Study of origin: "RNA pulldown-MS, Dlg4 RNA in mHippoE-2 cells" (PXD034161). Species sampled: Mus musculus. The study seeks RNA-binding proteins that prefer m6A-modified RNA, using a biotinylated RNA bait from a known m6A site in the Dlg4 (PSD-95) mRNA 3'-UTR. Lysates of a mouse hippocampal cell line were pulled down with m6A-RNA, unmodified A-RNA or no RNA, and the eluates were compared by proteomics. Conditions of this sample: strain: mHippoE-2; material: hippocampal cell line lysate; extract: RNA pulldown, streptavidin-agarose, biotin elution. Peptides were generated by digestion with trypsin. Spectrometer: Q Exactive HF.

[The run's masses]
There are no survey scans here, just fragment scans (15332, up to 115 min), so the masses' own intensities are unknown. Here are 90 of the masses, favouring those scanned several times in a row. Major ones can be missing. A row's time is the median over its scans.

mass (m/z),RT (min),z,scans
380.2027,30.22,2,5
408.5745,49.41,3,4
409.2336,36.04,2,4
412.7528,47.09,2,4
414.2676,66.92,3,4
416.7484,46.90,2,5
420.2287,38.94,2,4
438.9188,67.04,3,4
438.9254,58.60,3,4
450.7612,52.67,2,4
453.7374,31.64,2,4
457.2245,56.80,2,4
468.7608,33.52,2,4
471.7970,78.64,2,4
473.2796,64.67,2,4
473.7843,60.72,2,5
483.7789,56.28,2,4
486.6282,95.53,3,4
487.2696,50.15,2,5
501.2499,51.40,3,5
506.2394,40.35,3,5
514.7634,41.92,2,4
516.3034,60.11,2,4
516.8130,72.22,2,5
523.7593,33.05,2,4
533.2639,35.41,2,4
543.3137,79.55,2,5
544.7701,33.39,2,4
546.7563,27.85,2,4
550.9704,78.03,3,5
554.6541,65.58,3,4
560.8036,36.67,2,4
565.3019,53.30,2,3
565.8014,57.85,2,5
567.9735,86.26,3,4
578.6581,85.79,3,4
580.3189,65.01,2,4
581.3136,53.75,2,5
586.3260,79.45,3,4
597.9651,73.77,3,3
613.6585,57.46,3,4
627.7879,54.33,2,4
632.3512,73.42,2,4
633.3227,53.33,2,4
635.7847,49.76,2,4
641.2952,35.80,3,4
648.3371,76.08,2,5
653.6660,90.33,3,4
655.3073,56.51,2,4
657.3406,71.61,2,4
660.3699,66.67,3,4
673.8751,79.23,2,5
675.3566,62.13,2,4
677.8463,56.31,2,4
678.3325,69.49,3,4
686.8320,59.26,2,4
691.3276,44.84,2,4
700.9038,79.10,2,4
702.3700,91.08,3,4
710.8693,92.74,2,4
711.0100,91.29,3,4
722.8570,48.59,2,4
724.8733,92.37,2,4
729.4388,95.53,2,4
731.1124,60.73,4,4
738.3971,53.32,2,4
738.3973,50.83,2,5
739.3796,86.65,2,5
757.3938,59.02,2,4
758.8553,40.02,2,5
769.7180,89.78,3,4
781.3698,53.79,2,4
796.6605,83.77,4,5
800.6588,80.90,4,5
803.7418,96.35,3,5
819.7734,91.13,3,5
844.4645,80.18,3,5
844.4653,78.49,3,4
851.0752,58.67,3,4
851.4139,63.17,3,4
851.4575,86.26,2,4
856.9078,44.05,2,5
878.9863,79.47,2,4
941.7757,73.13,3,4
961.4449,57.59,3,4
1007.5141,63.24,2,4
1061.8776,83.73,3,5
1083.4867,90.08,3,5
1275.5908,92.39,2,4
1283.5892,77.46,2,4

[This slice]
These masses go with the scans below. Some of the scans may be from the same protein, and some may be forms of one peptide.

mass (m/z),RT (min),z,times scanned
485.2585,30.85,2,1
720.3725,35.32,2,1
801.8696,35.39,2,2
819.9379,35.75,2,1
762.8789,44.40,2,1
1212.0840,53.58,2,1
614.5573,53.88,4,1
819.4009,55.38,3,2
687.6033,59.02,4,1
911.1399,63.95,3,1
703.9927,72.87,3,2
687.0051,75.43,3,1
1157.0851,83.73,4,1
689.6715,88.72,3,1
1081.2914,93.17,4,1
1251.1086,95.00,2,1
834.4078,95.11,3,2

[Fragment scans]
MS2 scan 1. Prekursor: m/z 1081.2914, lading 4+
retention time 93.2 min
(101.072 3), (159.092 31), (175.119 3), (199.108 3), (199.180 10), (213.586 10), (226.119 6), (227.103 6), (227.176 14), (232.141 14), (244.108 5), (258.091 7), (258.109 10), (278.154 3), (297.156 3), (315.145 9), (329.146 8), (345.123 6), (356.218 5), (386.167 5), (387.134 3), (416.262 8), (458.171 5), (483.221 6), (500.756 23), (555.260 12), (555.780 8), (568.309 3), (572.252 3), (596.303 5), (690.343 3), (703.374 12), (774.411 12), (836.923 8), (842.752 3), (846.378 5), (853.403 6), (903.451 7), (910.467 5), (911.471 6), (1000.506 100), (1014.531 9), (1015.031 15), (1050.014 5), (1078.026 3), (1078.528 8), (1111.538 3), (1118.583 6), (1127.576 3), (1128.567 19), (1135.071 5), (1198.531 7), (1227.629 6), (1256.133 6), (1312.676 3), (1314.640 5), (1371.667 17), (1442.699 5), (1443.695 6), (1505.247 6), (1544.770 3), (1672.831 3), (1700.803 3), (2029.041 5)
Best candidate: LLEPC[Carbamidomethyl]SPIPILTDAHELQPQAEGIQEAGWQPEAGTEALGR, 90%
Protein: Nestin (Nes, Q6P5H2)
Explained peaks: 101.072 [immonium Q], 159.092 [immonium W], 175.119 [y1], 199.108 [internal EP-CO], 199.180 [a2], 226.119 [internal QP], 227.103 [internal EP], 227.176 [b2], 232.141 [y2], 244.108 [internal GW], 258.091 [internal PC[Carbamidomethyl]], 258.109 [internal QE], 297.156 [internal PQA], 315.145 [internal WQ], 329.146 [internal QAE], 345.123 [internal PC[Carbamidomethyl]S], 356.218 [b3], 386.167 [internal QAEG], 387.134 [internal EPC[Carbamidomethyl]], 416.262 [y4], 483.221 [internal PQAEG], 500.756 [y10²⁺], 555.260 [internal PC[Carbamidomethyl]SPI], 555.780 [y11-H2O²⁺], 596.303 [internal PQAEGI], 703.374 [y7], 774.411 [y8], 903.451 [y9], 910.467 [b8], 911.471 [b8 isotope], 1000.506 [y10], 1014.531 [b18²⁺], 1015.031 [b18²⁺ isotope], 1111.538 [y11-NH3], 1128.567 [y11], 1314.640 [y12], 1371.667 [y13], 1442.699 [y14], 1443.695 [y14 isotope]

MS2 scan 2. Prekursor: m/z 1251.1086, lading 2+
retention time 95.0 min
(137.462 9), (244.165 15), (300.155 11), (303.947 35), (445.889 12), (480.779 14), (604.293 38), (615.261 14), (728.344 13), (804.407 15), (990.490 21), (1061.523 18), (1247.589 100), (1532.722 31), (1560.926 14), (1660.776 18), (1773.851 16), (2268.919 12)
Best candidate: AVEEGELLQDAVGEAWSLGSSEPK, 90%
Protein: Nestin (Nes, Q6P5H2)
Explained peaks: 244.165 [y2], 300.155 [b3], 604.293 [y6], 615.261 [b6], 728.344 [b7], 804.407 [y8], 990.490 [y9], 1061.523 [y10], 1247.589 [y12], 1532.722 [y15], 1660.776 [y16], 1773.851 [y17]

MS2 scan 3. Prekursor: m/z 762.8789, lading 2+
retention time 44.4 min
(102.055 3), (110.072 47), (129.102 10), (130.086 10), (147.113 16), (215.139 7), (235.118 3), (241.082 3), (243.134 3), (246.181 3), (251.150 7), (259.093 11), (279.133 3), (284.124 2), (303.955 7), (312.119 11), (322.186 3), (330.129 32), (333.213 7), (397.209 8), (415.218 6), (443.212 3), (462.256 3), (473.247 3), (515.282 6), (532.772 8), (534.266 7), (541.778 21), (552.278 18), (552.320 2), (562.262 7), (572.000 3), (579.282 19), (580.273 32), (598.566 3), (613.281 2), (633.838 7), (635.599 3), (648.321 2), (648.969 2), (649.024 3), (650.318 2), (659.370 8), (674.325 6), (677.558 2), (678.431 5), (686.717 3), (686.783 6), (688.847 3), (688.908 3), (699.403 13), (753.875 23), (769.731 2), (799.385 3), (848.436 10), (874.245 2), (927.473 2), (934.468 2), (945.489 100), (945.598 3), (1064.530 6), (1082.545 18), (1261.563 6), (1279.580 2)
Best candidate: EEAIHPSLGEESVK, 99%
Protein: Nestin (Nes, Q6P5H2)
Explained peaks: 102.055 [a1], 110.072 [immonium H], 129.102 [y1-H2O], 130.086 [y1-NH3], 147.113 [y1], 235.118 [internal HP], 241.082 [b2-H2O], 246.181 [y2], 251.150 [internal IH], 259.093 [b2], 312.119 [b3-H2O], 322.186 [internal AIH], 330.129 [b3], 333.213 [y3], 415.218 [a4], 443.212 [b4], 462.256 [y4], 473.247 [y9²⁺], 532.772 [y10-H2O²⁺], 541.778 [y10²⁺], 552.278 [a5], 562.262 [b5-H2O], 580.273 [b5], 613.281 [internal PSLGEE], 633.838 [y12²⁺], 648.321 [y6], 753.875 [precursor-H2O²⁺], 848.436 [y8], 927.473 [y9-H2O], 934.468 [b9], 945.489 [y9], 1064.530 [y10-H2O], 1082.545 [y10], 1261.563 [b12-H2O], 1279.580 [b12]

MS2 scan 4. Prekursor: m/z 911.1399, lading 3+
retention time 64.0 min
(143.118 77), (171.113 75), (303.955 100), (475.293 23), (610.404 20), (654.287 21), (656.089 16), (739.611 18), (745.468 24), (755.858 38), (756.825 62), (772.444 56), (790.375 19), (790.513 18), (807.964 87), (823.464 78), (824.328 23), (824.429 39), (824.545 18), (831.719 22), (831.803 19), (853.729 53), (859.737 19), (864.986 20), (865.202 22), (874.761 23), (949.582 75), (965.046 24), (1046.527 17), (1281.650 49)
Best candidate: AVEDEQMTVNPPEKVDPELPKPLR, 90%
Protein: Nestin (Nes, Q6P5H2)
Explained peaks: 143.118 [a2], 171.113 [b2], 475.293 [y8²⁺], 610.404 [y5], 807.964 [y14²⁺], 864.986 [y15²⁺], 949.582 [y8], 965.046 [y17²⁺]

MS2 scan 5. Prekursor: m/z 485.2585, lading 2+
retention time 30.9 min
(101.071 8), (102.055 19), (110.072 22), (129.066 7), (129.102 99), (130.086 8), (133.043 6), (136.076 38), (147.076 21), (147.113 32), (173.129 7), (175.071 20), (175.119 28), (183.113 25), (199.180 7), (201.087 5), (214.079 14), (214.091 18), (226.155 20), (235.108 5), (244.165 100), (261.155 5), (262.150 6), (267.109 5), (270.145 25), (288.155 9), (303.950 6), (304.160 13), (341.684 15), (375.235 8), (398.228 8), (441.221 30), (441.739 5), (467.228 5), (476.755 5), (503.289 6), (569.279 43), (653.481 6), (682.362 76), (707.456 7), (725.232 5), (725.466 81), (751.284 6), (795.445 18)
Best candidate: SSILQHER, 90%
Explained peaks: 101.071 [immonium Q], 102.055 [immonium E], 110.072 [immonium H], 147.076 [a2], 175.071 [b2], 175.119 [y1], 270.145 [b3-H2O], 288.155 [b3], 304.160 [y2], 341.684 [y5²⁺], 398.228 [y6²⁺], 441.221 [y3], 441.739 [y7²⁺], 569.279 [y4], 682.362 [y5], 795.445 [y6]

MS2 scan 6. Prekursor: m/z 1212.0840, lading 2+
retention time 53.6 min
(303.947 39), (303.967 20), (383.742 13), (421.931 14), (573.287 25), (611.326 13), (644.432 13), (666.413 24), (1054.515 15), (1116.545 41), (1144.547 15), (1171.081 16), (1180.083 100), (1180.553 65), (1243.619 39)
Best candidate: SLDKENQESLVSLNEGGM[Oxidation]ETVK, 60%
Protein: Nestin (Nes, Q6P5H2), if the peptide is right
Explained peaks: 573.287 [b5], 1054.515 [y19²⁺], 1144.547 [b10], 1180.083 [precursor-CH4SO²⁺], 1180.553 [y11], 1243.619 [b11]

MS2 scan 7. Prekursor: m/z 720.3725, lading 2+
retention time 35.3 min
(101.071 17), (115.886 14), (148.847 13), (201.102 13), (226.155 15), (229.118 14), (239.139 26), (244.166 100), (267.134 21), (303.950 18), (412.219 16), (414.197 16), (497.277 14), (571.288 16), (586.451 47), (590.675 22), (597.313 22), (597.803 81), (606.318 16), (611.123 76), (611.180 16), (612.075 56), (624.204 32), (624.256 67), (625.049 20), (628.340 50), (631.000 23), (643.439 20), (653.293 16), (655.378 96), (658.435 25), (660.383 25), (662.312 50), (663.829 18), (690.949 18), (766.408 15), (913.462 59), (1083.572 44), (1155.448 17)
Best candidate: IDQGLEEPGKEPK, 99%
Protein: Nestin (Nes, Q6P5H2)
Explained peaks: 101.071 [immonium Q], 226.155 [y2-H2O], 229.118 [b2], 244.166 [y2], 412.219 [internal EPGK], 414.197 [b4], 597.313 [y11-H2O²⁺], 597.803 [y11-NH3²⁺], 606.318 [y11²⁺], 655.378 [y6], 663.829 [y12²⁺], 766.408 [y7-H2O], 913.462 [y8], 1083.572 [y10]

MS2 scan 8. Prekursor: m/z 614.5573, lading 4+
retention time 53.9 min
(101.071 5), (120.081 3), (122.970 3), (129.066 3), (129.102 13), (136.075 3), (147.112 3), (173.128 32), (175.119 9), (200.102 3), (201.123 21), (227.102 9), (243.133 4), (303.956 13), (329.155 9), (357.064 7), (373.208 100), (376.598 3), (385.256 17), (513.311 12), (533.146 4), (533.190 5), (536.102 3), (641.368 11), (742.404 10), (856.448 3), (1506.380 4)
Best candidate: SLAGQDQEEQKLEQETQQPLR, 90%
Protein: Nestin (Nes, Q6P5H2)
Explained peaks: 101.071 [immonium Q], 173.128 [a2], 175.119 [y1], 201.123 [b2], 385.256 [y3], 513.311 [y4], 641.368 [y5]

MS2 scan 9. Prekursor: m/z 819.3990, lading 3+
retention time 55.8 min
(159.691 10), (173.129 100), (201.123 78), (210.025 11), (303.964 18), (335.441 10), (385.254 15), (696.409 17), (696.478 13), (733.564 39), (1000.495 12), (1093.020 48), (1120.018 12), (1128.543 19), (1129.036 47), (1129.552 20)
Best candidate: SLAGQDQEEQKLEQETQ[Deamidated]QPLR, 30% / SLAGQDQEEQKLEQ[Deamidated]ETQQPLR, 30% / SLAGQDQEEQKLEQETQQ[Deamidated]PLR, 25%
Localization is not certain.
Protein: Nestin (Nes, Q6P5H2)
Explained peaks, assuming the first: 173.129 [a2], 201.123 [b2], 385.254 [y3], 1000.495 [y8], 1093.020 [y18²⁺], 1120.018 [y19-NH3²⁺], 1128.543 [y19²⁺], 1129.036 [y19²⁺ isotope], 1129.552 [y9]

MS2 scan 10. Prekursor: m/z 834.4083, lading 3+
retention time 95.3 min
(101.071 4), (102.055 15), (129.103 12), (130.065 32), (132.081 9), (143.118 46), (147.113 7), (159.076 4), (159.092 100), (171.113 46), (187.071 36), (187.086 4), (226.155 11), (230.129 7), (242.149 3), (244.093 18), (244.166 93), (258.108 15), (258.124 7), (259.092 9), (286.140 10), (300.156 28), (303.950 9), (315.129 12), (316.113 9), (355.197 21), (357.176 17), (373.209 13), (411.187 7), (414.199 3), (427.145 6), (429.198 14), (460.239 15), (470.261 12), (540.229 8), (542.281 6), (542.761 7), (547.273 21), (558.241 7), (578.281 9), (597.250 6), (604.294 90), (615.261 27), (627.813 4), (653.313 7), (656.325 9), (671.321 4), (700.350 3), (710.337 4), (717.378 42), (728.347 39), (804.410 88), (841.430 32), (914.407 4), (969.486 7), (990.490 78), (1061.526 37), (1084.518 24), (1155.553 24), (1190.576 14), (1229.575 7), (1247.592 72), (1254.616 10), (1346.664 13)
The same neutral mass as scan 2, in a different charge state and at about the same time. Recurring here: scan 2's b6, b7, y2, y6, y8, y9, y10 and y12.
Best candidate: AVEEGELLQDAVGEAWSLGSSEPK, 95%
Protein: Nestin (Nes, Q6P5H2)
Explained peaks: 101.071 [immonium Q], 102.055 [immonium E], 129.103 [y1-H2O], 143.118 [a2], 147.113 [y1], 159.076 [internal EG-CO], 159.092 [immonium W], 171.113 [b2], 187.071 [internal EG], 226.155 [y2-H2O], 230.129 [internal AW-CO], 242.149 [internal LQ], 244.093 [internal QD], 244.166 [y2], 258.108 [internal GEA], 258.124 [internal AW], 259.092 [internal EE], 286.140 [internal DAV], 300.156 [b3], 315.129 [internal QDA], 316.113 [internal EEG], 355.197 [y3-H2O], 357.176 [internal LQD], 373.209 [y3], 411.187 [b4-H2O], 414.199 [internal QDAV], 429.198 [b4], 460.239 [y4], 470.261 [internal LLQD], 547.273 [y5], 597.250 [b6-H2O], 604.294 [y6], 615.261 [b6], 700.350 [y7-NH3], 710.337 [b7-H2O], 717.378 [y7], 728.347 [b7], 804.410 [y8], 841.430 [b8], 969.486 [b9], 990.490 [y9], 1061.526 [y10], 1084.518 [b10], 1155.553 [b11], 1190.576 [y11], 1229.575 [y12-H2O], 1247.592 [y12], 1254.616 [b12], 1346.664 [y13]

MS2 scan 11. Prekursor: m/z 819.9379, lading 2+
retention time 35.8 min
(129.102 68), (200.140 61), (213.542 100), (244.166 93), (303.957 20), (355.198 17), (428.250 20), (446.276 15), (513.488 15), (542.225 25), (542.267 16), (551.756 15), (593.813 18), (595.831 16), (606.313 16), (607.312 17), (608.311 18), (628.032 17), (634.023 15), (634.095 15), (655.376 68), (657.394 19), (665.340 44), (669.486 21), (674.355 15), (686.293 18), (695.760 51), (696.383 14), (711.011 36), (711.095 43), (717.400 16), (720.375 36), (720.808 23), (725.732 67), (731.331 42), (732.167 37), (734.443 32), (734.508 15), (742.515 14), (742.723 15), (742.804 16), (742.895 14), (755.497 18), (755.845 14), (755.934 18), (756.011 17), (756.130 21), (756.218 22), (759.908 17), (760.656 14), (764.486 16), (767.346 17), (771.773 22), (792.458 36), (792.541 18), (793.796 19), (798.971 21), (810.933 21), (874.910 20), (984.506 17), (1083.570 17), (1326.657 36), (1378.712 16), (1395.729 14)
Compared with scan 7, this peptide measures about 199.13 Da heavier. The peaks in common include that scan's y2, y6, y10 and y11²⁺. Shifted by that mass: that scan's b2 to 428.250 (b4 here).
Best candidate: AKIDQGLEEPGKEPK, 90%
Protein: Nestin (Nes, Q6P5H2)
Explained peaks: 129.102 [y1-H2O], 200.140 [b2], 244.166 [y2], 355.198 [y3-H2O], 428.250 [b4], 606.313 [y11²⁺], 655.376 [y6], 720.375 [y13²⁺], 810.933 [precursor-H2O²⁺], 984.506 [b9], 1083.570 [y10], 1326.657 [y12], 1395.729 [b13]

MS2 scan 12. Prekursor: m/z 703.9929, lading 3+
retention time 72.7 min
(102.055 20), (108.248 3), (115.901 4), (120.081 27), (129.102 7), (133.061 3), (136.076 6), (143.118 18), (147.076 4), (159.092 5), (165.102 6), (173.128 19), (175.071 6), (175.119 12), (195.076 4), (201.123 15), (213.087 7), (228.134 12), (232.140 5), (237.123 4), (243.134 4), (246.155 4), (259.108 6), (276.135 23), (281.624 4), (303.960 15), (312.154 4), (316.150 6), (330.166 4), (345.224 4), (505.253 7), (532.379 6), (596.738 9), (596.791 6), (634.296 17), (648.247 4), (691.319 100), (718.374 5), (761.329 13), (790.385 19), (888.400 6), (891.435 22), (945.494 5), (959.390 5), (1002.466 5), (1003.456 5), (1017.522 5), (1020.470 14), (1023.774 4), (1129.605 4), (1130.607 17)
Best candidate: SSETENIESLETVGEC[Carbamidomethyl]LGR, 99%
Protein: Nestin (Nes, Q6P5H2)
Explained peaks: 102.055 [immonium E], 147.076 [a2], 173.128 [internal SL-CO], 175.071 [b2], 175.119 [y1], 201.123 [internal SL], 228.134 [internal NI], 232.140 [y2], 243.134 [internal IE], 312.154 [internal IES-H2O], 330.166 [internal IES], 345.224 [y3], 505.253 [y4], 634.296 [y5], 648.247 [b6], 691.319 [y6], 761.329 [b7], 790.385 [y7], 891.435 [y8], 959.390 [b9-H2O], 1002.466 [y9-H2O], 1003.456 [y9-NH3], 1020.470 [y9]

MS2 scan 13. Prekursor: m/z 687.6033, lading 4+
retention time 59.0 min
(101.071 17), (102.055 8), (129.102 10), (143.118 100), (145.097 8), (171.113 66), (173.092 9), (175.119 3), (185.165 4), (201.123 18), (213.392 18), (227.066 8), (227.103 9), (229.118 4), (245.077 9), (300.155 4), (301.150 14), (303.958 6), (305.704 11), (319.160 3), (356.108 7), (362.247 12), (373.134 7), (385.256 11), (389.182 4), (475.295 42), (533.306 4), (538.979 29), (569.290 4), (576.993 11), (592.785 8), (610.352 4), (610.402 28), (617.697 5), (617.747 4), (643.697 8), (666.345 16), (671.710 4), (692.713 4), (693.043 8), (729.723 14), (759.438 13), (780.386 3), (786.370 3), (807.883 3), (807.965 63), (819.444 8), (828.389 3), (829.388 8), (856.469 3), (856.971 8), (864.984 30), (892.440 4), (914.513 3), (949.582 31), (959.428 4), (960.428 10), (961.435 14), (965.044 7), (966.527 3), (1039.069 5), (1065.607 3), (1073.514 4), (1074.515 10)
Compared with scan 4, this peptide measures about 15.99 Da heavier. The peaks in common include that scan's b2, y5, y8, y8²⁺, y14²⁺, y15²⁺ and y17²⁺.
Best candidate: AVEDEQM[Oxidation]TVNPPEKVDPELPKPLR, 99%
Protein: Nestin (Nes, Q6P5H2)
Explained peaks: 101.071 [immonium Q], 102.055 [immonium E], 143.118 [a2], 171.113 [b2], 175.119 [y1], 201.123 [internal TV], 227.066 [internal ED-H2O], 227.103 [internal PE], 229.118 [internal VE], 245.077 [internal ED], 300.155 [b3], 305.704 [y5²⁺], 362.247 [y6²⁺], 373.134 [internal DEQ], 385.256 [y3], 475.295 [y8²⁺], 538.979 [y14³⁺], 569.290 [internal PEKVD], 576.993 [y15³⁺], 610.402 [y5], 643.697 [y17³⁺], 666.345 [internal PPEKVD], 692.713 [y18³⁺], 693.043 [y18³⁺ isotope], 759.438 [y13²⁺], 807.965 [y14²⁺], 856.469 [y15-NH3²⁺], 864.984 [y15²⁺], 914.513 [y16²⁺], 949.582 [y8], 965.044 [y17²⁺]
Probable second peptide in the scan: TAQIMFQAYGDK [z=2] - 173.092 [b2], 301.150 [b3], 319.160 [y3], 828.389 [y7], 959.428 [y8]

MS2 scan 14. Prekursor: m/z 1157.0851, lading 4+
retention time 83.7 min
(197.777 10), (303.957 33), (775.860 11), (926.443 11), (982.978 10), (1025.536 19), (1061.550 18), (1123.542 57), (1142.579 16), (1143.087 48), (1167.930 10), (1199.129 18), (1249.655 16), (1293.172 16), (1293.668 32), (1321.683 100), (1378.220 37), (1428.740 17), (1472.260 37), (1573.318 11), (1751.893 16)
Best candidate: no reliable match

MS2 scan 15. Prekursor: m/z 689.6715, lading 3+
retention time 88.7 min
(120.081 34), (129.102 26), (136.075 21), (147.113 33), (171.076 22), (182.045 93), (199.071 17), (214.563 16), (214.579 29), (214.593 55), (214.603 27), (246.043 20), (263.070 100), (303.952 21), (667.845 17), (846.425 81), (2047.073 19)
Best candidate: DM[Oxidation]IDLEANFEKIENELK, 90%
Protein: V-type proton ATPase 116 kDa subunit a 1 (Atp6v0a1, Q9Z1G4)
Explained peaks: 120.081 [immonium F], 129.102 [y1-H2O], 147.113 [y1], 199.071 [b2-CH4SO], 263.070 [b2], 667.845 [y11²⁺], 846.425 [y14²⁺]

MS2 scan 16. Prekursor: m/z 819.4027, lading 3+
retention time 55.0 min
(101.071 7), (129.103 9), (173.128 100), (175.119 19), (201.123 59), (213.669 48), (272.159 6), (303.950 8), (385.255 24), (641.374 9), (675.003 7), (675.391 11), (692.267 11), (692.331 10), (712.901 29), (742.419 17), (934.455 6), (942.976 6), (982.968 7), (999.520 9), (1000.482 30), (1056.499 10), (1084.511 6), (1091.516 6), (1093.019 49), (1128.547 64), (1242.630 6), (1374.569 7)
Best candidate: SLAGQDQ[Deamidated]EEQKLEQETQQPLR, 35% / SLAGQDQEEQ[Deamidated]KLEQETQQPLR, 30% / SLAGQDQEEQKLEQ[Deamidated]ETQQPLR, 15%
Localization is not certain.
Protein: Nestin (Nes, Q6P5H2), if the peptide is right
Explained peaks, assuming the first: 101.071 [immonium Q], 173.128 [a2], 175.119 [y1], 201.123 [b2], 272.159 [b3], 385.255 [y3], 641.374 [y5], 742.419 [y6], 934.455 [y15-NH3²⁺], 942.976 [y15²⁺], 999.520 [y8], 1000.482 [y16²⁺], 1084.511 [y18-NH3²⁺], 1093.019 [y18²⁺]

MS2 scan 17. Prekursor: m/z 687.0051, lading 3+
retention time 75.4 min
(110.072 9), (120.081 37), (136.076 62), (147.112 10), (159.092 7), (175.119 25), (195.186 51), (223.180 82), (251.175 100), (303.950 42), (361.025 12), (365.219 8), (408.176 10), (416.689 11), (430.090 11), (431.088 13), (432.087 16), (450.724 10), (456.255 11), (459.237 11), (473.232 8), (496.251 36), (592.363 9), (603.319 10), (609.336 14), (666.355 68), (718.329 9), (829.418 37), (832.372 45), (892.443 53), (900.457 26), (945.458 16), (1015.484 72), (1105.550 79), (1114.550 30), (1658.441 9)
Best candidate: FTHGFQNIVDAYGIGTYR, 99%
Protein: V-type proton ATPase 116 kDa subunit a 1 (Atp6v0a1, Q9Z1G4)
Explained peaks: 110.072 [immonium H], 120.081 [immonium F], 136.076 [immonium Y], 175.119 [y1], 408.176 [b7-NH3²⁺], 416.689 [b7²⁺], 473.232 [b8²⁺], 496.251 [y4], 609.336 [y5], 666.355 [y6], 718.329 [b6], 829.418 [y7], 832.372 [b7], 900.457 [y8], 945.458 [b8], 1015.484 [y9], 1114.550 [y10]

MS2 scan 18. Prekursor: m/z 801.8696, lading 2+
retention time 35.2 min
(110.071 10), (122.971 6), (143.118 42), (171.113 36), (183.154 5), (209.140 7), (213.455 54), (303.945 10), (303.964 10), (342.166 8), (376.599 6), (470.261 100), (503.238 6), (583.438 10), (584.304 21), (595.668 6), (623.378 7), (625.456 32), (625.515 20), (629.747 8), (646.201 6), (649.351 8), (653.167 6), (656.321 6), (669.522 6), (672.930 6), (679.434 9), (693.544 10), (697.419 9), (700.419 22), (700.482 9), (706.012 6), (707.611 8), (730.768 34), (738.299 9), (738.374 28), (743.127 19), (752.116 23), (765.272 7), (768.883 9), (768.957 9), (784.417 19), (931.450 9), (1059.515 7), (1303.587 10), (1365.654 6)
Best candidate: AVEDEQM[Oxidation]TVNPPEK, 99%
Protein: Nestin (Nes, Q6P5H2)
Explained peaks: 143.118 [a2], 171.113 [b2], 470.261 [y4], 584.304 [y5], 784.417 [y7], 931.450 [y8], 1059.515 [y9], 1303.587 [y11]

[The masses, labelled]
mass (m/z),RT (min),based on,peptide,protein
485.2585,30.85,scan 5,SSILQHER,-
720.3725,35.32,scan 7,IDQGLEEPGKEPK,Nes
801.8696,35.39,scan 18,AVEDEQM[Oxidation]TVNPPEK,Nes
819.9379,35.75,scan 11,AKIDQGLEEPGKEPK,Nes
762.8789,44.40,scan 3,EEAIHPSLGEESVK,Nes
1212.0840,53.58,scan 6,SLDKENQESLVSLNEGGM[Oxidation]ETVK (uncertain),"Nes, if the peptide is right"
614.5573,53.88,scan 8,SLAGQDQEEQKLEQETQQPLR,Nes
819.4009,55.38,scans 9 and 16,SLAGQDQ[Deamidated]EEQKLEQETQQPLR (only a guess),"Nes, if the peptide is right"
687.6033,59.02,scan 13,AVEDEQM[Oxidation]TVNPPEKVDPELPKPLR,Nes
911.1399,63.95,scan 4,AVEDEQMTVNPPEKVDPELPKPLR,Nes
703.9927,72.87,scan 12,SSETENIESLETVGEC[Carbamidomethyl]LGR,Nes
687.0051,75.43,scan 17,FTHGFQNIVDAYGIGTYR,Atp6v0a1
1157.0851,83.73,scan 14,unknown,-
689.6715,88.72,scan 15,DM[Oxidation]IDLEANFEKIENELK,Atp6v0a1
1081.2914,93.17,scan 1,LLEPC[Carbamidomethyl]SPIPILTDAHELQPQAEGIQEAGWQPEAGTEALGR,Nes
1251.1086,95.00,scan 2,AVEEGELLQDAVGEAWSLGSSEPK,Nes
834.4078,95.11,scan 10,AVEEGELLQDAVGEAWSLGSSEPK,Nes

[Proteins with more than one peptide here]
- Scans 1, 2, 3, 4, 7, 8, 9, 10, 11, 12, 13 and 18: 9 peptides of Nestin (Nes, Q6P5H2). These scans cover residues 1032-1076, 1106-1124, 1271-1294, 1374-1402 and 1476-1515 of its 1864 residues. Scans 6 and 16 may belong here too.
- Scans 15 and 17: 2 peptides of V-type proton ATPase 116 kDa subunit a 1 (Atp6v0a1, Q9Z1G4). These scans cover residues 93-109 and 377-394 of its 839 residues.